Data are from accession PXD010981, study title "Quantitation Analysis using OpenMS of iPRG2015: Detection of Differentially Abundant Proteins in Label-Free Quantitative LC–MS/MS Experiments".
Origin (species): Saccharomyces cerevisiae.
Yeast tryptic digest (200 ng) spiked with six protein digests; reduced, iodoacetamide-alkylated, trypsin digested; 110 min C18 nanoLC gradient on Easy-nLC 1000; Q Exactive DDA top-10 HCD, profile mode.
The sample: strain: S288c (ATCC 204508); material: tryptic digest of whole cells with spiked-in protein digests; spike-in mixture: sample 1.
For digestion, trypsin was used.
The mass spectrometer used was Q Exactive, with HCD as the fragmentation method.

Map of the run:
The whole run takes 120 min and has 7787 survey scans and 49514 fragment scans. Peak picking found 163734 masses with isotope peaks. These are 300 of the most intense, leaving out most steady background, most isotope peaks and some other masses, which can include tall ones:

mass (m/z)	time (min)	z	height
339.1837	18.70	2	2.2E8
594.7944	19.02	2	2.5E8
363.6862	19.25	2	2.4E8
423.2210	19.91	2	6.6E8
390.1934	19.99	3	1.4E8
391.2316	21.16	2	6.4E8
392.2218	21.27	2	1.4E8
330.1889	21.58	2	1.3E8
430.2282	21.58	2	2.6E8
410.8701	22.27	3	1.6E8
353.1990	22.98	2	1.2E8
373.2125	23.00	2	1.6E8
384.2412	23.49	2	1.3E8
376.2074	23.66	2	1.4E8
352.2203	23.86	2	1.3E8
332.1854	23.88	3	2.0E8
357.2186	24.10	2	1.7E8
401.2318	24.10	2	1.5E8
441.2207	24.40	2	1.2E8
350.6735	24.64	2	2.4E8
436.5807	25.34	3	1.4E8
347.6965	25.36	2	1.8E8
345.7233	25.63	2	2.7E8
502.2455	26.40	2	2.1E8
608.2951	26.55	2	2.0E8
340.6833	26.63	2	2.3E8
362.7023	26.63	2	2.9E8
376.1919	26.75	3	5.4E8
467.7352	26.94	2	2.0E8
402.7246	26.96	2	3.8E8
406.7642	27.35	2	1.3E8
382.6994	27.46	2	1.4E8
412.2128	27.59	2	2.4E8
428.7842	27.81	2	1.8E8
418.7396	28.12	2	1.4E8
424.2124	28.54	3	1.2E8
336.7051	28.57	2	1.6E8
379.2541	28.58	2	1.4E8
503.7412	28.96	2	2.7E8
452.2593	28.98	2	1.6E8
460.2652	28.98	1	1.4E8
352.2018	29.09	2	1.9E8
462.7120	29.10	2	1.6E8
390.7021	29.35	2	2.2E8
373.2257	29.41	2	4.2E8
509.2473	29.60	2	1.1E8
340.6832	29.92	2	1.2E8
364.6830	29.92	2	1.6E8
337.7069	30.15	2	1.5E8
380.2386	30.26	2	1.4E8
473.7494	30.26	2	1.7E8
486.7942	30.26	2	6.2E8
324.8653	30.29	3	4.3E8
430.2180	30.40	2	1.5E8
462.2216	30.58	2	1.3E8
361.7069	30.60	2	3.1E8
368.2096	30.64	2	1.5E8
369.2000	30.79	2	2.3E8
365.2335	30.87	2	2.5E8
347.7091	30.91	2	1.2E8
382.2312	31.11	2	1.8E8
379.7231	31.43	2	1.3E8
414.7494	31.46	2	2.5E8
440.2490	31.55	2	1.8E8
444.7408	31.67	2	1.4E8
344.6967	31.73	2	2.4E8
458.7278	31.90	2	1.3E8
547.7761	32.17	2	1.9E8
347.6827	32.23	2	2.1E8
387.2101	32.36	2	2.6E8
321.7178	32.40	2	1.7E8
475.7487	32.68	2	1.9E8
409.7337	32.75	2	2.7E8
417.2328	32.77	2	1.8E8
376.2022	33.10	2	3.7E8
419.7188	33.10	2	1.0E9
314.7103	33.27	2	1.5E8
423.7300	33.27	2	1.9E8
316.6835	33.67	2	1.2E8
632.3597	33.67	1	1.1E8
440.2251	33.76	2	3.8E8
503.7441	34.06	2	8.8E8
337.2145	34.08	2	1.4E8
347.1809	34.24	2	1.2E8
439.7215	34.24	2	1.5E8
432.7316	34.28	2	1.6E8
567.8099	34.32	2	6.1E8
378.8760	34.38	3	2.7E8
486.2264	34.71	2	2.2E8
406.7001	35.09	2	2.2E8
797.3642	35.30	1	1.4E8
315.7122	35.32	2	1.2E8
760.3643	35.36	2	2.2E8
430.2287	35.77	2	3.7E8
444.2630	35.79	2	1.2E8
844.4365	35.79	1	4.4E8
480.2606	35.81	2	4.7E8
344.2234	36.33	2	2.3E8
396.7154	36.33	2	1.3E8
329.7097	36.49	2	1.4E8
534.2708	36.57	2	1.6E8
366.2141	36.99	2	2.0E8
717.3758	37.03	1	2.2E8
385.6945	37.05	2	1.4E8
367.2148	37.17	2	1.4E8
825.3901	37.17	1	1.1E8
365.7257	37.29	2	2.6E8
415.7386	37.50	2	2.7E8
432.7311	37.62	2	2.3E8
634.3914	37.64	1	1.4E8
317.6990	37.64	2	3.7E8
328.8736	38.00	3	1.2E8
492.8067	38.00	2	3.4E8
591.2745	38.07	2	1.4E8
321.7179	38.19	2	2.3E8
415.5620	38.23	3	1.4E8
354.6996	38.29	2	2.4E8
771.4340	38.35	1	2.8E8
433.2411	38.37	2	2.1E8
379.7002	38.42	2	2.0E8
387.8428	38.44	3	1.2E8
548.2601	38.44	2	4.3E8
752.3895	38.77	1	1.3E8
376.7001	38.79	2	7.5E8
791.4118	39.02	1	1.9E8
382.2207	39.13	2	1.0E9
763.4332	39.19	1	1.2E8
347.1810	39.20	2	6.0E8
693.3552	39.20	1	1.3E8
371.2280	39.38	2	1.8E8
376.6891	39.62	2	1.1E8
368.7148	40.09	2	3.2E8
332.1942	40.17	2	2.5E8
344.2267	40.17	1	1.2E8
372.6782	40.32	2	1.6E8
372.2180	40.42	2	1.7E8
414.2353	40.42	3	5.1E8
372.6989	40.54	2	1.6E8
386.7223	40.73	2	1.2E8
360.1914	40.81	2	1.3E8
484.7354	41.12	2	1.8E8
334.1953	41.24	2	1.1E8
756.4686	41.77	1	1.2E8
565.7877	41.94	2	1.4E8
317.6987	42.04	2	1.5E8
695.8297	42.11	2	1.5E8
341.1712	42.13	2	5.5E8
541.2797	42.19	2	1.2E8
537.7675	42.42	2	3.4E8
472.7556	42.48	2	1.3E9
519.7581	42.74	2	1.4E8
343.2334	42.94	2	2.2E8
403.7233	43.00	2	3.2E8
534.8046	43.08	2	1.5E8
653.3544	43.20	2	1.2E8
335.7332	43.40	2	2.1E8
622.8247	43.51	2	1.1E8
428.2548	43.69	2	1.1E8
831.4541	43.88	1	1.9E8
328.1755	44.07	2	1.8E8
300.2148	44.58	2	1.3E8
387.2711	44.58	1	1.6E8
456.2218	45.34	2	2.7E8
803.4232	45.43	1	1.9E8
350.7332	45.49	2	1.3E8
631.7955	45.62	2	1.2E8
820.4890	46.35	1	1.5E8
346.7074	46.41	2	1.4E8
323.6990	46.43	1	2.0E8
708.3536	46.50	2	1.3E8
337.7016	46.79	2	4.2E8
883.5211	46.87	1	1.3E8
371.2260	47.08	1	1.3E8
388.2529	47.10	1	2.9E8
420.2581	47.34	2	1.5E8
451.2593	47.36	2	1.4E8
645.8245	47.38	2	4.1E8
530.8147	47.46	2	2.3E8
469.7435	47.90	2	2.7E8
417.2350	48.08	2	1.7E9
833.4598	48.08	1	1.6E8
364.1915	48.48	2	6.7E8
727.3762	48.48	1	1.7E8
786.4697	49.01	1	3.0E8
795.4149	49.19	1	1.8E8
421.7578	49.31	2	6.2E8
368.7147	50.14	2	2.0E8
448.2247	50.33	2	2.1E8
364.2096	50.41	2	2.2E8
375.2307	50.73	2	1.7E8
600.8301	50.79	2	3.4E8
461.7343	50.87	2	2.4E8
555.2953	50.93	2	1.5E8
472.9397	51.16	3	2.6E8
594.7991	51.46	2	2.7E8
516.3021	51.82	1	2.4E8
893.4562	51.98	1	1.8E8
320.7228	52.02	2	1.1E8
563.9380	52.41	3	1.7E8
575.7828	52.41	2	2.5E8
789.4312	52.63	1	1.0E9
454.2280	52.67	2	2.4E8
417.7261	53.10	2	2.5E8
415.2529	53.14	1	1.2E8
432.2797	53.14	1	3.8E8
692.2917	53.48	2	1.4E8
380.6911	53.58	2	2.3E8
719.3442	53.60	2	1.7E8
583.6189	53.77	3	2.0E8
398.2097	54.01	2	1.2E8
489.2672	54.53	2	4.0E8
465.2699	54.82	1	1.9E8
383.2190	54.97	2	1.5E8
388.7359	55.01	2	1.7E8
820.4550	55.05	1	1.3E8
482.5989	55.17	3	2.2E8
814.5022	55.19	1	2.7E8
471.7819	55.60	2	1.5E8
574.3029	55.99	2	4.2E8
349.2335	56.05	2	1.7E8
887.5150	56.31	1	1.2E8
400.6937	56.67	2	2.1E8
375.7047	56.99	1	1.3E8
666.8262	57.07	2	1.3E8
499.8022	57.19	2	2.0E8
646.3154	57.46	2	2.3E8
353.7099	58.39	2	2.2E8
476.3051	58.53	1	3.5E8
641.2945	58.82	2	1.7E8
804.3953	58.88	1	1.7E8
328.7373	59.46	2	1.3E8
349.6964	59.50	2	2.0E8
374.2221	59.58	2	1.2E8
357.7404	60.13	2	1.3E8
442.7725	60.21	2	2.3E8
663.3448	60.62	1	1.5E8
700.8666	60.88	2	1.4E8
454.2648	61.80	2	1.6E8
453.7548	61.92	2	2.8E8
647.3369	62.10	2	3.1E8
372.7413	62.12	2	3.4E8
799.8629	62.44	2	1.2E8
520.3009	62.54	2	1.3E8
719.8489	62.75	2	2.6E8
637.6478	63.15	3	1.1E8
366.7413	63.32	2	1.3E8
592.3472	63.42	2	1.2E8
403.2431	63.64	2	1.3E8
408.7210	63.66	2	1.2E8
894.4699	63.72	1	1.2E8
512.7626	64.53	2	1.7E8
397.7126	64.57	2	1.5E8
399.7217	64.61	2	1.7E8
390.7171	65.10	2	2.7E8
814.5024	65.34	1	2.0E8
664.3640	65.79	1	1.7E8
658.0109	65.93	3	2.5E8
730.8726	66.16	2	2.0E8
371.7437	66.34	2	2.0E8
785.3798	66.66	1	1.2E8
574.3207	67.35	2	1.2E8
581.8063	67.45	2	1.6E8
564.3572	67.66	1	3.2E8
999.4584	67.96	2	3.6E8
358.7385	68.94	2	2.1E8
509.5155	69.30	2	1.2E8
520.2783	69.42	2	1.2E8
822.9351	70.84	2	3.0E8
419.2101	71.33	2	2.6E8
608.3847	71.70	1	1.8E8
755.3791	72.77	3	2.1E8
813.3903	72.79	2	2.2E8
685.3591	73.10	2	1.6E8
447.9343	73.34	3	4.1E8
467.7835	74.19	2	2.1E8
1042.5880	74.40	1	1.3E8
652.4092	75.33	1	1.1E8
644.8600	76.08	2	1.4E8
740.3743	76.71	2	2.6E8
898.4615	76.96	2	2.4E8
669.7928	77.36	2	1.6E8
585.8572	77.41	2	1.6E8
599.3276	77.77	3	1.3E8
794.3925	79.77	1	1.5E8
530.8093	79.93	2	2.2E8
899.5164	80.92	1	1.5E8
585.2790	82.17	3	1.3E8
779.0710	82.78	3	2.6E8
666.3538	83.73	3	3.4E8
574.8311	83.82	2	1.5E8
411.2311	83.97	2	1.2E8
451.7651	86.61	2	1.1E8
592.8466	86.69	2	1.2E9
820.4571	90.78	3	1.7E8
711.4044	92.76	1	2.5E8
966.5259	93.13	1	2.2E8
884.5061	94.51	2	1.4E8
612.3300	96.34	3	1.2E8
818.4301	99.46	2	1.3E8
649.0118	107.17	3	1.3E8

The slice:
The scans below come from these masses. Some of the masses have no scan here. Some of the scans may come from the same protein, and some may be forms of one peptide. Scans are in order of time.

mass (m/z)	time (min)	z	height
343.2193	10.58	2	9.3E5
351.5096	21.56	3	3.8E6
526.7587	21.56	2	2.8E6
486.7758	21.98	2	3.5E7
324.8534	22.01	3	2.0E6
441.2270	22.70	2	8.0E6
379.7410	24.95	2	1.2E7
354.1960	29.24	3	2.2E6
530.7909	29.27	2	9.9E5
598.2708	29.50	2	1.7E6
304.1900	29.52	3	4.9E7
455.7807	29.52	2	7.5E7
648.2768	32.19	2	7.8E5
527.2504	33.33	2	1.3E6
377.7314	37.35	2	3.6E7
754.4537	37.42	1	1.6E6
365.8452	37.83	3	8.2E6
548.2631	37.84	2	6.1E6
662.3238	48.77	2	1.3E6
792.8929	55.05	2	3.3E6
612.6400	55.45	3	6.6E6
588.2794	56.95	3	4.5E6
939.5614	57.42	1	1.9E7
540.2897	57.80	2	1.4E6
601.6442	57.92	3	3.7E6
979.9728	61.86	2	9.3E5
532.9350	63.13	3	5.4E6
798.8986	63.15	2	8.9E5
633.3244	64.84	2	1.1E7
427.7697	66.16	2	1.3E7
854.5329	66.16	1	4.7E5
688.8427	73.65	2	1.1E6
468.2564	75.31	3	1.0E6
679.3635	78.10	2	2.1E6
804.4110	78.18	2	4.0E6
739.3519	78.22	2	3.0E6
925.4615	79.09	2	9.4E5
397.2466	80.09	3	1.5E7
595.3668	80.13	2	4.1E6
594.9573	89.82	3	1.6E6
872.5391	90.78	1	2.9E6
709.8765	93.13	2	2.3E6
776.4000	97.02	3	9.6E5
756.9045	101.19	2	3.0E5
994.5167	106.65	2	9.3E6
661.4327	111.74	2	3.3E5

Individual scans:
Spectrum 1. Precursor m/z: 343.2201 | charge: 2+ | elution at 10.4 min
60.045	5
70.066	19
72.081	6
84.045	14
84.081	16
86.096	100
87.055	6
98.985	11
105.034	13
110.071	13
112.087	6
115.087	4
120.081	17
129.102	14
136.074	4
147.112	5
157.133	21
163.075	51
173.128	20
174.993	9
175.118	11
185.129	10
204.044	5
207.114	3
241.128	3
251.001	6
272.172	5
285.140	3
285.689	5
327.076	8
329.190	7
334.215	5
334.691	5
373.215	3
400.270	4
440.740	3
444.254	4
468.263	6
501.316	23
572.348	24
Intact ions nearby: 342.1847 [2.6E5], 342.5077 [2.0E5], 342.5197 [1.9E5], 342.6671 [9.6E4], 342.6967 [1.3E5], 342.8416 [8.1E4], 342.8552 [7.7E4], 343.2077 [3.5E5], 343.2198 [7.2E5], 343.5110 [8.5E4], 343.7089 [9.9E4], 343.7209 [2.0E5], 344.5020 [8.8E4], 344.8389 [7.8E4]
Likeliest peptide: unassigned

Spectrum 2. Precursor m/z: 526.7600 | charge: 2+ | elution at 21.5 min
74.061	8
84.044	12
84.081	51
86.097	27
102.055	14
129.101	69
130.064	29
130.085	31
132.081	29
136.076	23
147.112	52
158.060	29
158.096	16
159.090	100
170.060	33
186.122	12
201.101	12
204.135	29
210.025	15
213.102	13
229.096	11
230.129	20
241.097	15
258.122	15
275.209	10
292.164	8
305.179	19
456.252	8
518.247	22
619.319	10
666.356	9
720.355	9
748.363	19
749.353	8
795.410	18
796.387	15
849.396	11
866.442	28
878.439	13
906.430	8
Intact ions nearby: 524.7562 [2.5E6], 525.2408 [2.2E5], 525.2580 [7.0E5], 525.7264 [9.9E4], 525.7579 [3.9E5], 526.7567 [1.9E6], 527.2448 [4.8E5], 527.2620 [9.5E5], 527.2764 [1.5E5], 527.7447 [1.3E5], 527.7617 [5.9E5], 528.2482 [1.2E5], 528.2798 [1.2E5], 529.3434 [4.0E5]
Likeliest peptide: WAENNYKK (confidence 99%)
Peaks accounted for:
* 147.112 = y1+
* 275.209 = y2+
* 666.356 = y5+
* 795.410 = y6+
* 866.442 = y7+
* 258.122 = b2+
* 129.101 = y1-H2O+
* 130.085 = y1-NH3+
* 849.396 = y7-NH3+
* 230.129 = a2+
* 518.247 = parent-NH3++
* 84.044 = Imm-E-H2O
* 84.081 = Imm-K-NH3
* 102.055 = Imm-E
* 136.076 = Imm-Y
* 159.090 = Imm-W

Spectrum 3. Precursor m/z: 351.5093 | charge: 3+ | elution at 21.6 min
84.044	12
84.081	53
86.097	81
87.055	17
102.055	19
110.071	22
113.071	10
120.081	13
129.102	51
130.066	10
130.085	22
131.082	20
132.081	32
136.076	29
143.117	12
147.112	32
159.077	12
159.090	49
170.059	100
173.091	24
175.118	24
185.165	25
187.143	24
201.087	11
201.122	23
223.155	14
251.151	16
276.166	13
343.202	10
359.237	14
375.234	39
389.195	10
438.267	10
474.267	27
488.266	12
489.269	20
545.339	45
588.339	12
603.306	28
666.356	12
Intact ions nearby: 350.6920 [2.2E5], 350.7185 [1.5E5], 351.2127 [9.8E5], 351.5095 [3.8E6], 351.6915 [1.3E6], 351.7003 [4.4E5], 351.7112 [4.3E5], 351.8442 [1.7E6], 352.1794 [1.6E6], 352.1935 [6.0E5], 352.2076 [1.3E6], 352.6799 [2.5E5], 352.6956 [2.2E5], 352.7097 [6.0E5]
Likeliest peptide: WAENNYKK (confidence 90%)
Peaks accounted for:
* 147.112 = y1+
* 438.267 = y3+
* 666.356 = y5+
* 129.102 = y1-H2O+
* 130.085 = y1-NH3+
* 389.195 = y6-H2O++
* 84.044 = Imm-E-H2O
* 84.081 = Imm-K-NH3
* 87.055 = Imm-N
* 102.055 = Imm-E
* 136.076 = Imm-Y
* 159.090 = Imm-W

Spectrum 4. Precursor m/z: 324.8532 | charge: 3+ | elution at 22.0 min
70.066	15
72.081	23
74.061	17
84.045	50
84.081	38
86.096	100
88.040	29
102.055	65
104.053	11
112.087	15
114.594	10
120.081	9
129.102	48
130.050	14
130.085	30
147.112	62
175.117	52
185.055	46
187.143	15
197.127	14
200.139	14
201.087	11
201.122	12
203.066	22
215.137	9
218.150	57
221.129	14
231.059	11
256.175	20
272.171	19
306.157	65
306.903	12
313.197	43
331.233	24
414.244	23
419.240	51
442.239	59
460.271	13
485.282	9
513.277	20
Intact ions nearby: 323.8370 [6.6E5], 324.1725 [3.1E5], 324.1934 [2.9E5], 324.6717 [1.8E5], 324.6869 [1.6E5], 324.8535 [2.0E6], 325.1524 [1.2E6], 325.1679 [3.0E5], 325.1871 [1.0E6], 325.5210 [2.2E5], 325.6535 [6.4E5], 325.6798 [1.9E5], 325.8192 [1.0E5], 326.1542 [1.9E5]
Likeliest peptide: RVGEAEIAK (confidence 99%)
Peaks accounted for:
* 147.112 = y1+
* 74.061 = y1++
* 218.150 = y2+
* 331.233 = y3+
* 460.271 = y4+
* 256.175 = b2+
* 313.197 = b3+
* 442.239 = b4+
* 513.277 = b5+
* 129.102 = y1-H2O+
* 130.085 = y1-NH3+
* 200.139 = y2-H2O+
* 201.122 = y2-NH3+
* 120.081 = b2-NH3++
* 414.244 = a4+
* 485.282 = a5+
* 201.087 = internal EA
* 72.081 = Imm-V
* 84.045 = Imm-E-H2O
* 84.081 = Imm-K-NH3
* 86.096 = Imm-L/I
* 102.055 = Imm-E
* 112.087 = Imm-R-NH3

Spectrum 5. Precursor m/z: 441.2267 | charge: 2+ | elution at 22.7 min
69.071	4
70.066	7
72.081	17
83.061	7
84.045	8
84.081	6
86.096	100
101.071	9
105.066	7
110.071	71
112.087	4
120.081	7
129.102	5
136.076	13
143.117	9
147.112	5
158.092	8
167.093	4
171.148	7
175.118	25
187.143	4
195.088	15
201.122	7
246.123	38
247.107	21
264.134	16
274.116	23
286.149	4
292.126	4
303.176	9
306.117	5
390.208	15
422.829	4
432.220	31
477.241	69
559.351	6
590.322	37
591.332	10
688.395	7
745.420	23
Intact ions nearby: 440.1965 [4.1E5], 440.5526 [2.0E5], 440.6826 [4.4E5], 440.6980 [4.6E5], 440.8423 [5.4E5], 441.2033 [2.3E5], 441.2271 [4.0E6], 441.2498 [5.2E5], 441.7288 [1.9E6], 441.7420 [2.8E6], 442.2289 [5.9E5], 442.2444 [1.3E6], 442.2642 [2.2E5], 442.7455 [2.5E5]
Likeliest peptide: QYISSGAR (confidence 99%)
Peaks accounted for:
* 175.118 = y1+
* 303.176 = y3+
* 390.208 = y4+
* 477.241 = y5+
* 590.322 = y6+
* 292.126 = b2+
* 158.092 = y1-NH3+
* 286.149 = y3-NH3+
* 274.116 = b2-H2O+
* 101.071 = a1+
* 264.134 = a2+
* 432.220 = parent-H2O++
* 201.122 = internal IS
* 84.045 = Imm-Q-NH3
* 86.096 = Imm-L/I
* 112.087 = Imm-R-NH3
* 136.076 = Imm-Y

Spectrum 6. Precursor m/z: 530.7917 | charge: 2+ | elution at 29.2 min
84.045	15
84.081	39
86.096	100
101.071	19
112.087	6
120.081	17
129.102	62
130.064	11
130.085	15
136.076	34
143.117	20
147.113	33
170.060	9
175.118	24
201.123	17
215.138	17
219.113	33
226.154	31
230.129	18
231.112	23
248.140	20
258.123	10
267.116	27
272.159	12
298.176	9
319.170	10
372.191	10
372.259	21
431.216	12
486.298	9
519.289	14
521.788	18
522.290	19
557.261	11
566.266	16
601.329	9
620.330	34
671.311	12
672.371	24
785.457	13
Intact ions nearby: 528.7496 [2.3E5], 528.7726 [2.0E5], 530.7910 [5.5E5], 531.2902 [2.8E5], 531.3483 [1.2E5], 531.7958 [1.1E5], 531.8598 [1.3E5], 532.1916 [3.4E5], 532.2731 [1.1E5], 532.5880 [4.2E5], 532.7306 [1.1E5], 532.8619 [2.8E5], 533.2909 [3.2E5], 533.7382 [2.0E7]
Likeliest peptide: QFLADNPKK (confidence 99%)
Peaks accounted for:
* 147.113 = y1+
* 372.259 = y3+
* 486.298 = y4+
* 601.329 = y5+
* 672.371 = y6+
* 785.457 = y7+
* 129.102 = y1-H2O+
* 130.085 = y1-NH3+
* 258.123 = b2-H2O+
* 372.191 = b3-NH3+
* 557.261 = b5-H2O+
* 671.311 = b6-H2O+
* 101.071 = a1+
* 248.140 = a2+
* 521.788 = parent-H2O++
* 522.290 = parent-NH3++
* 226.154 = internal PK
* 84.045 = Imm-Q-NH3
* 84.081 = Imm-K-NH3
* 86.096 = Imm-L/I
* 120.081 = Imm-F

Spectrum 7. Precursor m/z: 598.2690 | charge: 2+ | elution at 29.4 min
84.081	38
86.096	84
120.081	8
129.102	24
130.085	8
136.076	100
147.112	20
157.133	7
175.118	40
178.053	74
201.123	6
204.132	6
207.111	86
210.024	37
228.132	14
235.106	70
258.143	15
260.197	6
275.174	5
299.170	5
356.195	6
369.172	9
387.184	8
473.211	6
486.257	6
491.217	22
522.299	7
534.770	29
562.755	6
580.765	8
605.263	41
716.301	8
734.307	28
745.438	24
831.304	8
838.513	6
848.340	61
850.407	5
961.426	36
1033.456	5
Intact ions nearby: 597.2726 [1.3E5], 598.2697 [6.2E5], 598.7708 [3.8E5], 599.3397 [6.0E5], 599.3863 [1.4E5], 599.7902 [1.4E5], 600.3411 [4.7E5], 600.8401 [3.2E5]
Likeliest peptide: YALNENSNDR (confidence 99%)
Peaks accounted for:
* 175.118 = y1+
* 491.217 = y4+
* 605.263 = y5+
* 734.307 = y6+
* 848.340 = y7+
* 961.426 = y8+
* 235.106 = b2+
* 473.211 = y4-H2O+
* 207.111 = a2+
* 228.132 = internal LN
* 299.170 = internal ALN
* 86.096 = Imm-L/I
* 136.076 = Imm-Y

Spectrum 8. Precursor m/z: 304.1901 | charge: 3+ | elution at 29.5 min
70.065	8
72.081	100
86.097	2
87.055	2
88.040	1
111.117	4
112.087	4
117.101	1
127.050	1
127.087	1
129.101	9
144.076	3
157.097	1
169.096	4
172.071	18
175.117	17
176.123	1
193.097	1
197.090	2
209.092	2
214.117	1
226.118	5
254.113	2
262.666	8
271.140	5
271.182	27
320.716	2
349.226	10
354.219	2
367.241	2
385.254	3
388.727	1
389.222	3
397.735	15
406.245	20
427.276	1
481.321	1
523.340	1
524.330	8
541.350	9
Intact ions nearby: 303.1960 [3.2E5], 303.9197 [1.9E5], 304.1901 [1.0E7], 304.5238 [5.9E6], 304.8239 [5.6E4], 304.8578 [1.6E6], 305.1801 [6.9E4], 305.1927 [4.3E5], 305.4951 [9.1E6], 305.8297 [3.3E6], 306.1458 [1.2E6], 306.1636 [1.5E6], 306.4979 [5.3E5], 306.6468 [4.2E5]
Likeliest peptide: VNGVPLRR (confidence 99%)
Peaks accounted for:
* 175.117 = y1+
* 541.350 = y4+
* 271.182 = y4++
* 320.716 = y5++
* 349.226 = y6++
* 406.245 = y7++
* 214.117 = b2+
* 271.140 = b3+
* 427.276 = y3-NH3+
* 523.340 = y4-H2O+
* 524.330 = y4-NH3+
* 262.666 = y4-NH3++
* 397.735 = y7-NH3++
* 197.090 = b2-NH3+
* 254.113 = b3-NH3+
* 129.101 = internal GV-CO
* 144.076 = internal NG-CO
* 157.097 = internal GV
* 172.071 = internal NG
* 367.241 = internal PLR
* 70.065 = Imm-P
* 72.081 = Imm-V
* 86.097 = Imm-L/I
* 87.055 = Imm-N
* 112.087 = Imm-R-NH3
* 176.123 = y1+ isotope

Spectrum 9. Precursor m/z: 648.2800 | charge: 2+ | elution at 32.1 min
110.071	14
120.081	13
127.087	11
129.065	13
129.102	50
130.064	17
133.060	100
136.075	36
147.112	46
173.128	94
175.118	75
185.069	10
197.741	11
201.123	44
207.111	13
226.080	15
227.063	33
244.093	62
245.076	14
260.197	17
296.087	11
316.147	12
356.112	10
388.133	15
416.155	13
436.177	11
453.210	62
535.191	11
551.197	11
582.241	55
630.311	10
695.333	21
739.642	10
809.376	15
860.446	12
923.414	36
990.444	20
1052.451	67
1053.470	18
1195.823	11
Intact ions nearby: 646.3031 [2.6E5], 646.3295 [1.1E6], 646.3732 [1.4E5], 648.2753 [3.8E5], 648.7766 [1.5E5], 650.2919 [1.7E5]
Likeliest peptide: DQENNIEYDR (confidence 99%)
Peaks accounted for:
* 175.118 = y1+
* 453.210 = y3+
* 582.241 = y4+
* 695.333 = y5+
* 809.376 = y6+
* 923.414 = y7+
* 1052.451 = y8+
* 244.093 = b2+
* 436.177 = y3-NH3+
* 226.080 = b2-H2O+
* 227.063 = b2-NH3+
* 356.112 = b3-NH3+
* 136.075 = Imm-Y

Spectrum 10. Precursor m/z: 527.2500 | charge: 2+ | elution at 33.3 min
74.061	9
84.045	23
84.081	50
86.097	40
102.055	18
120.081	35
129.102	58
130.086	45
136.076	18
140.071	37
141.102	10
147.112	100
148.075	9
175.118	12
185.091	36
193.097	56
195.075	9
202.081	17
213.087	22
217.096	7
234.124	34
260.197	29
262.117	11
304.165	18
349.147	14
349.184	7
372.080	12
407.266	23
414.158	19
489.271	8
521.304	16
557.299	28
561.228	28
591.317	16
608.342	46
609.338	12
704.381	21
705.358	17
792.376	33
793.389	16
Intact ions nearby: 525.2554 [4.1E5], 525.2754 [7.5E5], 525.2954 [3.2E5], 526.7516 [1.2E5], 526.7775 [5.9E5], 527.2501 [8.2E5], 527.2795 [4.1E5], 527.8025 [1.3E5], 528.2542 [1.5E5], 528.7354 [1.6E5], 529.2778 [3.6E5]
Likeliest peptide: NFSSESNIR (confidence 95%)
Peaks accounted for:
* 175.118 = y1+
* 489.271 = y4+
* 705.358 = y6+
* 792.376 = y7+
* 262.117 = b2+
* 349.147 = b3+
* 234.124 = a2+
* 84.045 = Imm-E-H2O
* 86.097 = Imm-L/I
* 102.055 = Imm-E
* 120.081 = Imm-F

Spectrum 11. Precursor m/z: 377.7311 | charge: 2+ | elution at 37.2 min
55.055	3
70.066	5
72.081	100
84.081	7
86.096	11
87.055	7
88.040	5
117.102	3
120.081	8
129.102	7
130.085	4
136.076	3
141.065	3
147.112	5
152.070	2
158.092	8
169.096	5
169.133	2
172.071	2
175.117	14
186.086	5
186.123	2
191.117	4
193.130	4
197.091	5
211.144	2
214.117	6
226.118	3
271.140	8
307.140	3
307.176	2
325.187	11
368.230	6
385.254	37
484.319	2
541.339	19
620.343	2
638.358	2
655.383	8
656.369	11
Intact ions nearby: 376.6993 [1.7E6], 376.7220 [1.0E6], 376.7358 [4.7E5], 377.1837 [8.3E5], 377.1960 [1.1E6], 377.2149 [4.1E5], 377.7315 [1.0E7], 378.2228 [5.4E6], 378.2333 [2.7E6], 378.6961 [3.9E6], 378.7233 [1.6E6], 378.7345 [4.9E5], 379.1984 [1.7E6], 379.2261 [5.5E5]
Against scan 8, this peptide measures about 156.10 Da lighter. Recurring here: that scan's b2+, b3+ and y1+. Moved by the same mass: scan 8's y4+ to 385.254 (y3+ here).
Likeliest peptide: VNGVPLR (confidence 99%)
Peaks accounted for:
* 175.117 = y1+
* 385.254 = y3+
* 484.319 = y4+
* 541.339 = y5+
* 655.383 = y6+
* 214.117 = b2+
* 271.140 = b3+
* 158.092 = y1-NH3+
* 368.230 = y3-NH3+
* 638.358 = y6-NH3+
* 197.091 = b2-NH3+
* 186.123 = a2+
* 172.071 = internal NG
* 211.144 = internal PL
* 70.066 = Imm-P
* 72.081 = Imm-V
* 86.096 = Imm-L/I
* 87.055 = Imm-N

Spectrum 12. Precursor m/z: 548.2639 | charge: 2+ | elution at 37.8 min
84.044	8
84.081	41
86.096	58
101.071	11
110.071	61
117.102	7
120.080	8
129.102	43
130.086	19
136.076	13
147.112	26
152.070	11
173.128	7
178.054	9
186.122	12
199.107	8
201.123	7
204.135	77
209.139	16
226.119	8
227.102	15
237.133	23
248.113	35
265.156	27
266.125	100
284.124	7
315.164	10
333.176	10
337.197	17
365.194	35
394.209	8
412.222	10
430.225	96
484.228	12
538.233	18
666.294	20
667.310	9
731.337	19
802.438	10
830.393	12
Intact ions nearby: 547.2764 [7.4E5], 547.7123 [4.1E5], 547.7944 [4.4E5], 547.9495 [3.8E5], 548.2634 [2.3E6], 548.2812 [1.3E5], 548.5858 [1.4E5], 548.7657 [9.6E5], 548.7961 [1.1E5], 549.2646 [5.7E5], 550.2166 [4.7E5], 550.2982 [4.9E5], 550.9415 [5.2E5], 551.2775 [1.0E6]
Likeliest peptide: GAHVWDPEGK (confidence 99%)
Peaks accounted for:
* 147.112 = y1+
* 204.135 = y2+
* 333.176 = y3+
* 430.225 = y4+
* 731.337 = y6+
* 830.393 = y7+
* 484.228 = y8++
* 266.125 = b3+
* 365.194 = b4+
* 666.294 = b6+
* 129.102 = y1-H2O+
* 130.086 = y1-NH3+
* 186.122 = y2-H2O+
* 315.164 = y3-H2O+
* 412.222 = y4-H2O+
* 248.113 = b3-H2O+
* 101.071 = a2+
* 337.197 = a4+
* 199.107 = internal PE-CO
* 209.139 = internal HV-CO
* 227.102 = internal PE
* 237.133 = internal HV
* 284.124 = internal PEG
* 84.044 = Imm-E-H2O
* 84.081 = Imm-K-NH3
* 110.071 = Imm-H

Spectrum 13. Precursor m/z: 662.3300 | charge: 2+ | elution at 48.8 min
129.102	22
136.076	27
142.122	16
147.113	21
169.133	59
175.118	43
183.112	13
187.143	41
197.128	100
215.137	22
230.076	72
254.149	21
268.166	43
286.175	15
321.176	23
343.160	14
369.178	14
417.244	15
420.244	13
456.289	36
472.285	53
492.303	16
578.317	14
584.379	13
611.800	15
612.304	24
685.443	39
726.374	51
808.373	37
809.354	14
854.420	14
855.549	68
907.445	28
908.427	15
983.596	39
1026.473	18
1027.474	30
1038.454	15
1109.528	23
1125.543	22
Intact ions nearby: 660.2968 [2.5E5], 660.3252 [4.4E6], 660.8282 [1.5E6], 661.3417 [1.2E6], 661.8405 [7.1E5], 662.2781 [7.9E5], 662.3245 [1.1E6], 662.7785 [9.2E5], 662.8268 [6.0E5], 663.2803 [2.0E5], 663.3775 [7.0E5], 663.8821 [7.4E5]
Likeliest peptide: LTAMVDDSAVSSK (confidence 90%)
Peaks accounted for:
* 147.113 = y1+
* 321.176 = y3+
* 420.244 = y4+
* 578.317 = y6+
* 808.373 = y8+
* 907.445 = y9+
* 1109.528 = y11+
* 215.137 = b2+
* 286.175 = b3+
* 129.102 = y1-H2O+
* 197.128 = b2-H2O+
* 268.166 = b3-H2O+
* 187.143 = a2+

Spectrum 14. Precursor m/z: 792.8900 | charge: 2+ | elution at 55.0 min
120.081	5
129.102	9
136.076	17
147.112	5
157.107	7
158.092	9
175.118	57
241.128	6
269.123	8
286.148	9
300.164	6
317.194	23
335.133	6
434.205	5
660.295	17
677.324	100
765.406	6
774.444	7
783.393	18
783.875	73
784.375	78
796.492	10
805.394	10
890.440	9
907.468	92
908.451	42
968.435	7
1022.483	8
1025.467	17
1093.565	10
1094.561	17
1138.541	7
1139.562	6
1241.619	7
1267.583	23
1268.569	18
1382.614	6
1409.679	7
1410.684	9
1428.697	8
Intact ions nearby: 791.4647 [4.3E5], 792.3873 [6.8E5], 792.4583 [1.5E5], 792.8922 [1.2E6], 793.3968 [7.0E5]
Likeliest peptide: REIYDQYGLEAAR as its M+1 isotope (confidence 99%)
Peaks accounted for:
* 175.118 = y1+
* 317.194 = y3+
* 907.468 = y8+
* 1022.483 = y9+
* 286.148 = b2+
* 677.324 = b5+
* 805.394 = b6+
* 968.435 = b7+
* 1025.467 = b8+
* 1138.541 = b9+
* 1267.583 = b10+
* 1409.679 = b12+
* 157.107 = y1-H2O+
* 158.092 = y1-NH3+
* 300.164 = y3-NH3+
* 890.440 = y8-NH3+
* 269.123 = b2-NH3+
* 660.295 = b5-NH3+
* 783.393 = parent-H2O++
* 783.875 = parent-NH3++
* 136.076 = Imm-Y
* 784.375 = parent-NH3++ isotope
* 1410.684 = b12+ isotope

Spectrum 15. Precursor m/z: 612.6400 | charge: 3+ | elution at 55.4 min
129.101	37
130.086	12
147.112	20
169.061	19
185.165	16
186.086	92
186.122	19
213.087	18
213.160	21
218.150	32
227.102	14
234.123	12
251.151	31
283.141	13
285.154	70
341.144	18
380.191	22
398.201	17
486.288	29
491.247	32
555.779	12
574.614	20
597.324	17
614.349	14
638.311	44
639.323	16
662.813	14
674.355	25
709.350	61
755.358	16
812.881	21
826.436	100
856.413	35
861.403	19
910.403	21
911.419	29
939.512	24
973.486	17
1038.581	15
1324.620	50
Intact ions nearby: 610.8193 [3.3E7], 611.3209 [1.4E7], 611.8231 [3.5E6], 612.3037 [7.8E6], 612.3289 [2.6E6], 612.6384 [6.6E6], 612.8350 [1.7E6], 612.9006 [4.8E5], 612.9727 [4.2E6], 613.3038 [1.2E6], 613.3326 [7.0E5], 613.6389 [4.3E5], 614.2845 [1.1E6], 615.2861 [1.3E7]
Likeliest peptide: no confident match

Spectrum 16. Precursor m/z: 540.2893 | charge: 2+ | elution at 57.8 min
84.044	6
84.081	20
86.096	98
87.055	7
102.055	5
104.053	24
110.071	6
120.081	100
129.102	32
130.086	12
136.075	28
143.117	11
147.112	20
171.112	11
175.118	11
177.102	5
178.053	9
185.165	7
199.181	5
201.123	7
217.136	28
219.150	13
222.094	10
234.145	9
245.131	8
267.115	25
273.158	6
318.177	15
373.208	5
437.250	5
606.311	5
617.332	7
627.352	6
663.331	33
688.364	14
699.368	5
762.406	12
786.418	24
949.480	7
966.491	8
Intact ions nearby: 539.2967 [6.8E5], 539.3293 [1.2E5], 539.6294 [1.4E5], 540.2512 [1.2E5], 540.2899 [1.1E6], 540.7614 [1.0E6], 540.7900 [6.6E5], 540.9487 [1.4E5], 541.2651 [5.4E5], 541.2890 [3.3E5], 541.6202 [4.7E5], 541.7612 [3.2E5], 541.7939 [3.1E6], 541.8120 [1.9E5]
Likeliest peptide: IGFVGGSDLSK (confidence 99%)
Peaks accounted for:
* 147.112 = y1+
* 234.145 = y2+
* 606.311 = y6+
* 663.331 = y7+
* 762.406 = y8+
* 966.491 = y10+
* 171.112 = b2+
* 318.177 = b3+
* 129.102 = y1-H2O+
* 130.086 = y1-NH3+
* 143.117 = a2+
* 201.123 = internal LS
* 84.081 = Imm-K-NH3
* 86.096 = Imm-L/I
* 120.081 = Imm-F

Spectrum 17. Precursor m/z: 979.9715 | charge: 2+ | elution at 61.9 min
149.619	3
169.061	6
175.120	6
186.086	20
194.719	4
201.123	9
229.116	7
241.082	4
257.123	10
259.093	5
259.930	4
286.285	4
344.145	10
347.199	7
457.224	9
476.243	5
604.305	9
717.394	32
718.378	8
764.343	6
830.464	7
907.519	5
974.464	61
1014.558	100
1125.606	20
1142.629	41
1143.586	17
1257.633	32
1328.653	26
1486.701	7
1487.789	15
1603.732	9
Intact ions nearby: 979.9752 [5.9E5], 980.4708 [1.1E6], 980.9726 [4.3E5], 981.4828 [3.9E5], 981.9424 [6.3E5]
Likeliest peptide: GQATDGTADQPSILQEATR (confidence 99%)
Peaks accounted for:
* 175.120 = y1+
* 347.199 = y3+
* 476.243 = y4+
* 604.305 = y5+
* 717.394 = y6+
* 830.464 = y7+
* 1014.558 = y9+
* 1142.629 = y10+
* 1257.633 = y11+
* 1328.653 = y12+
* 186.086 = b2+
* 257.123 = b3+
* 1125.606 = y10-NH3+
* 169.061 = b2-NH3+
* 201.123 = internal SI

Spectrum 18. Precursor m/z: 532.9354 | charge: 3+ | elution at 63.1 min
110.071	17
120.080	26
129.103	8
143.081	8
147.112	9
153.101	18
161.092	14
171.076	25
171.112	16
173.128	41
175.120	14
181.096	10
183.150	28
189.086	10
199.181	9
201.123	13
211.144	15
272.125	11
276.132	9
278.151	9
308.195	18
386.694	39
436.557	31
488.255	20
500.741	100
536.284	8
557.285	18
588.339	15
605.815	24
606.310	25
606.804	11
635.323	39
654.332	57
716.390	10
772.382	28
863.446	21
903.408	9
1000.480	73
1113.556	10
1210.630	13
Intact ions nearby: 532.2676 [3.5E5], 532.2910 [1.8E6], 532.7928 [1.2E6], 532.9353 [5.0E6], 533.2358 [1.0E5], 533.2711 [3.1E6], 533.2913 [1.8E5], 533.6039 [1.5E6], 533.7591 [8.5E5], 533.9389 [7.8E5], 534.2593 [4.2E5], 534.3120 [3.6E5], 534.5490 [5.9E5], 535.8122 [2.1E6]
Likeliest peptide: TSTPPLPMHFNAQR (confidence 99%)
Peaks accounted for:
* 175.120 = y1+
* 488.255 = y4+
* 635.323 = y5+
* 772.382 = y6+
* 386.694 = y6++
* 903.408 = y7+
* 1000.480 = y8+
* 500.741 = y8++
* 1113.556 = y9+
* 557.285 = y9++
* 1210.630 = y10+
* 605.815 = y10++
* 654.332 = y11++
* 436.557 = y11+++
* 189.086 = b2+
* 171.076 = b2-H2O+
* 272.125 = b3-H2O+
* 161.092 = a2+
* 183.150 = internal PL-CO
* 211.144 = internal PL
* 308.195 = internal PPL
* 536.284 = internal PPLPM
* 110.071 = Imm-H
* 120.080 = Imm-F

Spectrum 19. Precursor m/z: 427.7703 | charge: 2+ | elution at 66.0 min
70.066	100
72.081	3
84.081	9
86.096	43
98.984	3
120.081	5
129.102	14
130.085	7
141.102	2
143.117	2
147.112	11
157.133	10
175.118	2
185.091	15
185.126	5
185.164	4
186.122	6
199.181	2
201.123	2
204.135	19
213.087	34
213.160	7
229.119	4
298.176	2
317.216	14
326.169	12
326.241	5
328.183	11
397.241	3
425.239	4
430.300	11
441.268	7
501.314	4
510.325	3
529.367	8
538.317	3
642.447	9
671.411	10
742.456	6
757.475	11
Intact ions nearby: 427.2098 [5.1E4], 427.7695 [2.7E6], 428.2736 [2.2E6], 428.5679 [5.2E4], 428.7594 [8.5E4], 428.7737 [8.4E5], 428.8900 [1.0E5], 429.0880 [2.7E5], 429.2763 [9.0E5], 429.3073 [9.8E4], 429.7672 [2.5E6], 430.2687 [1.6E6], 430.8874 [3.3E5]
Likeliest peptide: PDIVLLGK (confidence 99%)
Peaks accounted for:
* 147.112 = y1+
* 204.135 = y2+
* 317.216 = y3+
* 430.300 = y4+
* 529.367 = y5+
* 642.447 = y6+
* 757.475 = y7+
* 213.087 = b2+
* 326.169 = b3+
* 425.239 = b4+
* 538.317 = b5+
* 129.102 = y1-H2O+
* 130.085 = y1-NH3+
* 186.122 = y2-H2O+
* 185.091 = a2+
* 298.176 = a3+
* 397.241 = a4+
* 510.325 = a5+
* 185.164 = internal IV-CO
* 201.123 = internal DI-CO
* 213.160 = internal IV
* 229.119 = internal DI
* 326.241 = internal IVL
* 328.183 = internal DIV
* 441.268 = internal DIVL
* 70.066 = Imm-P
* 72.081 = Imm-V
* 84.081 = Imm-K-NH3
* 86.096 = Imm-L/I

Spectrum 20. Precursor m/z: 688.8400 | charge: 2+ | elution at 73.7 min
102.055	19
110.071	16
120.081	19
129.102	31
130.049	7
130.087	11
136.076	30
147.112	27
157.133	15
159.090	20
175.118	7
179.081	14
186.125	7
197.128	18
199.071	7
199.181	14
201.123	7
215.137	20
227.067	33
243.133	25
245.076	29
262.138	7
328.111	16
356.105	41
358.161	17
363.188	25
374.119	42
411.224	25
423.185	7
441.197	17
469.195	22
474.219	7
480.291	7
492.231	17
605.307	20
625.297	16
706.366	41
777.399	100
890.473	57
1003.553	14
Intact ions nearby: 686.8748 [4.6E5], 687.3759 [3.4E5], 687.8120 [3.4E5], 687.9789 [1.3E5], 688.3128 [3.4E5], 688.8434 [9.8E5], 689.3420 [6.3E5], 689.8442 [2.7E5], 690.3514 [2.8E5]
Likeliest peptide: EDELLATIETDK (confidence 99%)
Peaks accounted for:
* 147.112 = y1+
* 262.138 = y2+
* 363.188 = y3+
* 492.231 = y4+
* 605.307 = y5+
* 706.366 = y6+
* 777.399 = y7+
* 890.473 = y8+
* 1003.553 = y9+
* 245.076 = b2+
* 374.119 = b3+
* 129.102 = y1-H2O+
* 130.087 = y1-NH3+
* 474.219 = y4-H2O+
* 227.067 = b2-H2O+
* 356.105 = b3-H2O+
* 469.195 = b4-H2O+
* 102.055 = a1+
* 197.128 = internal TI-H2O
* 215.137 = internal TI
* 243.133 = internal EL
* 358.161 = internal DEL

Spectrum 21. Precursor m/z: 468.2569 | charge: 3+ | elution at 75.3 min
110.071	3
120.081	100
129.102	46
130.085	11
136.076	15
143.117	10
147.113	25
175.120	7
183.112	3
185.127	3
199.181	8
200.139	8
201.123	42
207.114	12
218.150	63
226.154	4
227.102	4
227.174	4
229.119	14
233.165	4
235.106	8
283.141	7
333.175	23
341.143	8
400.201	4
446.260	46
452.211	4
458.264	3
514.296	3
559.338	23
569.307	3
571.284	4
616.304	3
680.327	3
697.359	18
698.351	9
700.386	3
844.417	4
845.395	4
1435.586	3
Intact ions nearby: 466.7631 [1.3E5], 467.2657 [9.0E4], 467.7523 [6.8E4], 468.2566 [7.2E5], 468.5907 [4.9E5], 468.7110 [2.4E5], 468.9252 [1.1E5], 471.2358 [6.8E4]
Likeliest peptide: DLKPENFLIDAK (confidence 99%)
Peaks accounted for:
* 147.113 = y1+
* 218.150 = y2+
* 333.175 = y3+
* 446.260 = y4+
* 559.338 = y5+
* 229.119 = b2+
* 844.417 = b7+
* 129.102 = y1-H2O+
* 130.085 = y1-NH3+
* 200.139 = y2-H2O+
* 680.327 = b6-NH3+
* 201.123 = a2+
* 199.181 = internal LI-CO
* 226.154 = internal KP
* 227.102 = internal PE
* 227.174 = internal LI
* 341.143 = internal PEN
* 120.081 = Imm-F

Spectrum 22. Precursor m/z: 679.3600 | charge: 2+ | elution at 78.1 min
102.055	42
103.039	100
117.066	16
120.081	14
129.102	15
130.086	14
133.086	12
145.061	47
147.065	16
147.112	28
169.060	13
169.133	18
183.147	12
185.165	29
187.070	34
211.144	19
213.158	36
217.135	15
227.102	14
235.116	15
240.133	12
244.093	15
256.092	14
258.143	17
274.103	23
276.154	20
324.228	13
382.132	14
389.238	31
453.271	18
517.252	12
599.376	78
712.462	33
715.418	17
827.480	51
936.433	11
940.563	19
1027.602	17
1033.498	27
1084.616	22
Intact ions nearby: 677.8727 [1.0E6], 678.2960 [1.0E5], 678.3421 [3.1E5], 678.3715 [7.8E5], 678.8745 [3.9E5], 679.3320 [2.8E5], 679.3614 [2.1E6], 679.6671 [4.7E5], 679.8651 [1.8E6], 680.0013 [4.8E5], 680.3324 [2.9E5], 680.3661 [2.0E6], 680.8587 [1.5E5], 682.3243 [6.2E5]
Likeliest peptide: SGEGSIDLPIIEK (confidence 99%)
Peaks accounted for:
* 147.112 = y1+
* 276.154 = y2+
* 389.238 = y3+
* 599.376 = y5+
* 712.462 = y6+
* 827.480 = y7+
* 940.563 = y8+
* 1027.602 = y9+
* 1084.616 = y10+
* 145.061 = b2+
* 274.103 = b3+
* 129.102 = y1-H2O+
* 130.086 = y1-NH3+
* 258.143 = y2-H2O+
* 256.092 = b3-H2O+
* 117.066 = a2+
* 169.060 = internal GE-H2O
* 183.147 = internal LP-CO
* 187.070 = internal GE
* 211.144 = internal LP
* 244.093 = internal GEG
* 324.228 = internal LPI
* 453.271 = internal PIIE
* 102.055 = Imm-E

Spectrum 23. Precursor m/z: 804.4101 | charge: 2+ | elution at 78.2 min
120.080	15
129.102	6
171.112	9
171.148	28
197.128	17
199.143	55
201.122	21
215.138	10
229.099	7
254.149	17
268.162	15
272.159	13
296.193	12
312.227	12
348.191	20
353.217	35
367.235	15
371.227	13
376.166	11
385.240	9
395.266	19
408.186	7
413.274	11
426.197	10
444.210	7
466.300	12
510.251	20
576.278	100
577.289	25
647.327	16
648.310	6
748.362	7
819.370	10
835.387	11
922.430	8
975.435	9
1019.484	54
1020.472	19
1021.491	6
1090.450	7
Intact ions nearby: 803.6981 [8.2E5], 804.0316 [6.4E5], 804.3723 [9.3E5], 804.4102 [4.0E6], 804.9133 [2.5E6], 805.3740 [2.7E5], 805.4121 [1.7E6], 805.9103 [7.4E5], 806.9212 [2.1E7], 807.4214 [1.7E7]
Likeliest peptide: none found

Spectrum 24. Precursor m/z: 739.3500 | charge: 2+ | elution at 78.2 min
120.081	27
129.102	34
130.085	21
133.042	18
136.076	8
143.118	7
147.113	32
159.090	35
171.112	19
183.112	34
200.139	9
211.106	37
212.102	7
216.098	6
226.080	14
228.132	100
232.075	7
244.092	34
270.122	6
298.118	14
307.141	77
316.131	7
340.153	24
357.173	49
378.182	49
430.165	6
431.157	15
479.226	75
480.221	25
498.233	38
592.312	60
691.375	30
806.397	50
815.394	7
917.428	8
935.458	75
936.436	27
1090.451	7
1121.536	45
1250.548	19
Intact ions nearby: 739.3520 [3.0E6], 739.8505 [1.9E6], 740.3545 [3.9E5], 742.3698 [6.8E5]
Likeliest peptide: LNEWEDVLTAC(cam)K (confidence 99%)
Peaks accounted for:
* 147.113 = y1+
* 307.141 = y2+
* 378.182 = y3+
* 479.226 = y4+
* 592.312 = y5+
* 691.375 = y6+
* 806.397 = y7+
* 935.458 = y8+
* 1121.536 = y9+
* 1250.548 = y10+
* 228.132 = b2+
* 357.173 = b3+
* 129.102 = y1-H2O+
* 130.085 = y1-NH3+
* 917.428 = y8-H2O+
* 211.106 = b2-NH3+
* 340.153 = b3-NH3+
* 200.139 = a2+
* 216.098 = internal NE-CO
* 226.080 = internal NE-H2O
* 232.075 = internal AC(cam)
* 244.092 = internal NE
* 133.042 = Imm-C(cam)
* 159.090 = Imm-W

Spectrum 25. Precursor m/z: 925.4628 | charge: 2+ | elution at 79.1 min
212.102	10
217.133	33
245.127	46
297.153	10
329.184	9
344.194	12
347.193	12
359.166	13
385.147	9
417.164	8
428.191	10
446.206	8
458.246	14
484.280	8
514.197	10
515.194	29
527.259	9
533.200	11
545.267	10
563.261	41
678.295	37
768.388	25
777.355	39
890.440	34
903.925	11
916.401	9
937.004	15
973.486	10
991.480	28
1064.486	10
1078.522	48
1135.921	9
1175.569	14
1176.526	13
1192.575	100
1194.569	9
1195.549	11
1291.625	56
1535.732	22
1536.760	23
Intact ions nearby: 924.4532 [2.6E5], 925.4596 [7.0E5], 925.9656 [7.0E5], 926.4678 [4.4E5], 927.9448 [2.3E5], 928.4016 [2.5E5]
Likeliest peptide: ISNPFVNSTLVDTDAEK (confidence 99%)
Peaks accounted for:
* 347.193 = y3+
* 563.261 = y5+
* 678.295 = y6+
* 777.355 = y7+
* 890.440 = y8+
* 991.480 = y9+
* 1078.522 = y10+
* 1192.575 = y11+
* 1291.625 = y12+
* 1535.732 = y14+
* 768.388 = y14++
* 329.184 = y3-H2O+
* 545.267 = y5-H2O+
* 973.486 = y9-H2O+
* 297.153 = b3-H2O+
* 212.102 = internal NP
* 217.133 = internal PF-CO
* 245.127 = internal PF
* 344.194 = internal PFV
* 359.166 = internal NPF

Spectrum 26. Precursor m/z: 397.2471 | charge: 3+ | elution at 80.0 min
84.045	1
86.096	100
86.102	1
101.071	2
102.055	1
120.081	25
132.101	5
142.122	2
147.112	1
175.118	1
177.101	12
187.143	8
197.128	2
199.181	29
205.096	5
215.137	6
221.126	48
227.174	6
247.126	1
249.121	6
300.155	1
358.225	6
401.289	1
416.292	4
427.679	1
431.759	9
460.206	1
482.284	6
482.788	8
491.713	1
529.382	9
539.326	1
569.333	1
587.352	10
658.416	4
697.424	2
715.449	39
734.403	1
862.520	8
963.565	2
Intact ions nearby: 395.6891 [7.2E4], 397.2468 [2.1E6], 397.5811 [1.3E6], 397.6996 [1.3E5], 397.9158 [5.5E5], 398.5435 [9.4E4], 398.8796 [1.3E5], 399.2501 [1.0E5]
Likeliest peptide: IITFGELLRK (confidence 99%)
Peaks accounted for:
* 147.112 = y1+
* 416.292 = y3+
* 529.382 = y4+
* 658.416 = y5+
* 715.449 = y6+
* 358.225 = y6++
* 862.520 = y7+
* 431.759 = y7++
* 963.565 = y8+
* 482.284 = y8++
* 227.174 = b2+
* 697.424 = y6-H2O+
* 199.181 = a2+
* 177.101 = internal FG-CO
* 187.143 = internal IT-CO
* 197.128 = internal IT-H2O
* 205.096 = internal FG
* 215.137 = internal IT
* 221.126 = internal TF-CO
* 249.121 = internal TF
* 300.155 = internal GEL
* 84.045 = Imm-E-H2O
* 86.096 = Imm-L/I
* 102.055 = Imm-E
* 120.081 = Imm-F

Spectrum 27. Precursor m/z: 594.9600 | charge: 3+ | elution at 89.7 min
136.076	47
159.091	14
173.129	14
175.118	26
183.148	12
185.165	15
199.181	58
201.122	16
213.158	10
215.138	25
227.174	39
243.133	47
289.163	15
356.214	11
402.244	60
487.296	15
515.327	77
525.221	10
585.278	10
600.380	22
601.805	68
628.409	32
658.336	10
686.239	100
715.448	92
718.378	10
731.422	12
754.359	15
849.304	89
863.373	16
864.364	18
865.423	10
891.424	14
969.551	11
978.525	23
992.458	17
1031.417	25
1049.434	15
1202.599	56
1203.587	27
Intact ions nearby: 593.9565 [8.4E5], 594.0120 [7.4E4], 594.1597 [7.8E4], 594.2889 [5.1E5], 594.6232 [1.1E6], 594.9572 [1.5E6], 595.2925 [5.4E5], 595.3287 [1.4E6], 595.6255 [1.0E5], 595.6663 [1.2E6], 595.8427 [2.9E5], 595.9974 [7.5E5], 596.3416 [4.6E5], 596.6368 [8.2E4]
Likeliest peptide: unassigned

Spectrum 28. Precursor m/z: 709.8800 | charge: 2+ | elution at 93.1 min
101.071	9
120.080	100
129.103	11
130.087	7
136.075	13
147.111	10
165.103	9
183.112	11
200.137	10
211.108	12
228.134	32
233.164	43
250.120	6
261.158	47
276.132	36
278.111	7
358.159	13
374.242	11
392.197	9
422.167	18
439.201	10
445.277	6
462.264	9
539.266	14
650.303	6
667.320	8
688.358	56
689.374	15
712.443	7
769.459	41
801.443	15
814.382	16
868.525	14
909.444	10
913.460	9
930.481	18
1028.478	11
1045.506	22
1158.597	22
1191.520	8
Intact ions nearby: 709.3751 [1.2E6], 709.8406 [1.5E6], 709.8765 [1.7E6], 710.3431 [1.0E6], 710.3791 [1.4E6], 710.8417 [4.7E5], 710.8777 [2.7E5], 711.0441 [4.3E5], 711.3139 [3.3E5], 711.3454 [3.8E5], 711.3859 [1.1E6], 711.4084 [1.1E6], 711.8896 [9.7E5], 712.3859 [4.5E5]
Likeliest peptide: LFLDELPESLSR (confidence 99%)
Peaks accounted for:
* 462.264 = y4+
* 688.358 = y6+
* 801.443 = y7+
* 930.481 = y8+
* 1045.506 = y9+
* 1158.597 = y10+
* 261.158 = b2+
* 374.242 = b3+
* 913.460 = y8-NH3+
* 1028.478 = y9-NH3+
* 233.164 = a2+
* 358.159 = internal LDE
* 120.080 = Imm-F

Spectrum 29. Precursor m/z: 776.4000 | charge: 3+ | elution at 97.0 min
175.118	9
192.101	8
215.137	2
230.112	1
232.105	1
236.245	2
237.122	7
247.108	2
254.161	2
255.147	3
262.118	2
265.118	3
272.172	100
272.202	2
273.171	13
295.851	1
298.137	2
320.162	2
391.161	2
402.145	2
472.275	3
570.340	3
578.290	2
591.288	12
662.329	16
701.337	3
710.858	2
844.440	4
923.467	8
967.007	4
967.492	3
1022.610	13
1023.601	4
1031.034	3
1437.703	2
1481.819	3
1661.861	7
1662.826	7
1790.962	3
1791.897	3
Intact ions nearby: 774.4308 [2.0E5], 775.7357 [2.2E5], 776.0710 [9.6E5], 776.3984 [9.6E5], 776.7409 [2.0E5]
Likeliest peptide: none found

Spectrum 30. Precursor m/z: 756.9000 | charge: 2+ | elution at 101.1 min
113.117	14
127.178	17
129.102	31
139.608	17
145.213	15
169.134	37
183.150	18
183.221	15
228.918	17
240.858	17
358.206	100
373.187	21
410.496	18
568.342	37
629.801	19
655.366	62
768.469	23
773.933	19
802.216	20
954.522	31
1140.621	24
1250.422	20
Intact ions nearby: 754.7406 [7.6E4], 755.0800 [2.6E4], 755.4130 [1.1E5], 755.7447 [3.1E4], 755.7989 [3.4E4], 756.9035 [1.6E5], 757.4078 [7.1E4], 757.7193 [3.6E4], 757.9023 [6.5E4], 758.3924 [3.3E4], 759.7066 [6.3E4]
Likeliest peptide: LMQWWLSPLPNK (confidence 99%)
Peaks accounted for:
* 358.206 = y3+
* 568.342 = y5+
* 655.366 = y6+
* 768.469 = y7+
* 954.522 = y8+
* 1140.621 = y9+
* 373.187 = b3+
* 129.102 = y1-H2O+

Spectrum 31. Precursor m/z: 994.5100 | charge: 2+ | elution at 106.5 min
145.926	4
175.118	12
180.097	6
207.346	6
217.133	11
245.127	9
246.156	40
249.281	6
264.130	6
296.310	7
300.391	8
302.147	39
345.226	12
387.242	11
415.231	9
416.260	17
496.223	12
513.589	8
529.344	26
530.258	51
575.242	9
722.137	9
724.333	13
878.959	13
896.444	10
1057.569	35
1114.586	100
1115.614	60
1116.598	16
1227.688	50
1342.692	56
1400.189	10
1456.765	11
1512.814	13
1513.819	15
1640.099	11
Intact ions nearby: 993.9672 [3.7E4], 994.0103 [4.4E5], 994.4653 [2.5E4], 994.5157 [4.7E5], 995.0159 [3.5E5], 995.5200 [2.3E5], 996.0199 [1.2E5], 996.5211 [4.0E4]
Likeliest peptide: unidentified

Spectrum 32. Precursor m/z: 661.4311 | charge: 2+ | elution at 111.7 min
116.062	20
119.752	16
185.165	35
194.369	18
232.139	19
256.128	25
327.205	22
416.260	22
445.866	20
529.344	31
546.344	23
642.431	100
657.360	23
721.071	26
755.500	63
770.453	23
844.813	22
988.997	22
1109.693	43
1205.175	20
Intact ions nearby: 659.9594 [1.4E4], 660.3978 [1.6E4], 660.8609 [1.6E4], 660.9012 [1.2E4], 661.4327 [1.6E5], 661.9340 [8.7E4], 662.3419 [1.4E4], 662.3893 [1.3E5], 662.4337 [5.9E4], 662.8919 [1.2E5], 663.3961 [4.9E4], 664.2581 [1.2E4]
Likeliest peptide: LVPGTVLILLAGR (confidence 99%)
Peaks accounted for:
* 232.139 = y2+
* 416.260 = y4+
* 529.344 = y5+
* 642.431 = y6+
* 755.500 = y7+
* 1109.693 = y11+
* 546.344 = y11-H2O++
* 185.165 = a2+
* 256.128 = internal PGT

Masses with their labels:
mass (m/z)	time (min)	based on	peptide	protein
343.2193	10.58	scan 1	unknown	-
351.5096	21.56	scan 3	WAENNYKK	RPS23A
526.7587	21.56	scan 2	WAENNYKK	RPS23A
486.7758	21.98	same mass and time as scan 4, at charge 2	RVGEAEIAK	ACS2
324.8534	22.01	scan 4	RVGEAEIAK	ACS2
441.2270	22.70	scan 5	QYISSGAR	SAM4 (or a close relative)
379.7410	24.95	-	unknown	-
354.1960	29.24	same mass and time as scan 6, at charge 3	QFLADNPKK	SAM4
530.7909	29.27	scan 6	QFLADNPKK	SAM4
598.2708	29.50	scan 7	YALNENSNDR	RTT106
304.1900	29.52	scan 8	VNGVPLRR	RPL6A (or a close relative)
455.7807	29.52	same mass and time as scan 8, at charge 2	VNGVPLRR	RPL6A (or a close relative)
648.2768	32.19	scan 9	DQENNIEYDR	YEH2
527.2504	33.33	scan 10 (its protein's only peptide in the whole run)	NFSSESNIR	ATP12 (rests on one peptide)
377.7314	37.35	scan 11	VNGVPLR	RPL6A (or a close relative)
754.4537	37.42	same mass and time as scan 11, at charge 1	VNGVPLR	RPL6A (or a close relative)
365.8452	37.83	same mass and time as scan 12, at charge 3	GAHVWDPEGK	CAR2
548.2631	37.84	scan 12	GAHVWDPEGK	CAR2
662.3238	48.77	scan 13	LTAMVDDSAVSSK	DBF2
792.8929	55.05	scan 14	REIYDQYGLEAAR as its M+1 isotope	SIS1
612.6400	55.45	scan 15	unknown	-
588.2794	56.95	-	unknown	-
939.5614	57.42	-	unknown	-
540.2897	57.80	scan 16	IGFVGGSDLSK	SEC53
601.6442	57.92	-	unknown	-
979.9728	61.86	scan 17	GQATDGTADQPSILQEATR	RTT106
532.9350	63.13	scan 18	TSTPPLPMHFNAQR	BCY1
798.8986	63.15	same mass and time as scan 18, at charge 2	TSTPPLPMHFNAQR	BCY1
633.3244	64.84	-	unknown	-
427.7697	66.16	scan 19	PDIVLLGK	CAR2
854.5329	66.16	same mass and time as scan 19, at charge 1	PDIVLLGK	CAR2
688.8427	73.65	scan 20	EDELLATIETDK	KGD2
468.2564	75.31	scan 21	DLKPENFLIDAK	DBF2
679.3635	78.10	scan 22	SGEGSIDLPIIEK	EMW1
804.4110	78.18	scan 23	unknown	-
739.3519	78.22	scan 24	LNEWEDVLTAC(cam)K	EMW1
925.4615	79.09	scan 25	ISNPFVNSTLVDTDAEK	RTT106
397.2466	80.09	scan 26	IITFGELLRK	ACS2
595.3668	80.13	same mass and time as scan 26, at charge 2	IITFGELLRK	ACS2
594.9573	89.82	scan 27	unknown	-
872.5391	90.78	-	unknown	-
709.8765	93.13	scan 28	LFLDELPESLSR	RTT106
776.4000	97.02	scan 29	unknown	-
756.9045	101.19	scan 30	LMQWWLSPLPNK	YEH2
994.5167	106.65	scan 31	unknown	-
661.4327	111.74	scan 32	LVPGTVLILLAGR	RPL6A (or a close relative)

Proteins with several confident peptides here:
- Scans 4 and 26: 2 peptides of Acetyl-coenzyme A synthetase 2 (ACS2, P52910). These scans cover residues 122-131 and 380-388 of its 683 residues.
- Scans 5 and 6: 2 peptides of Homocysteine S-methyltransferase 2 (SAM4, Q08985). These scans cover residues 8-16 and 294-301 of its 325 residues. 1 of the peptides could also come from a close relative.
- Scans 7, 17, 25 and 28: 4 peptides of Histone chaperone RTT106 (RTT106, P40161). These scans cover residues 4-15, 37-46, 200-216 and 320-338 of its 455 residues.
- Scans 8, 11 and 32: 3 peptides of Large ribosomal subunit protein eL6A (RPL6A, Q02326). These scans cover residues 34-46 and 71-78 of its 176 residues. Each could also come from a close relative.
- Scans 9 and 30: 2 peptides of Sterol esterase 2 (YEH2, Q07950). These scans cover residues 85-94 and 410-421 of its 538 residues.
- Scans 12 and 19: 2 peptides of Ornithine aminotransferase (CAR2, P07991). These scans cover residues 35-44 and 265-272 of its 424 residues.
- Scans 13 and 21: 2 peptides of Cell cycle protein kinase DBF2 (DBF2, P22204). These scans cover residues 300-311 and 527-539 of its 572 residues.
- Scans 22 and 24: 2 peptides of Essential for maintenance of the cell wall protein 1 (EMW1, P42842). These scans cover residues 719-730 and 740-752 of its 904 residues.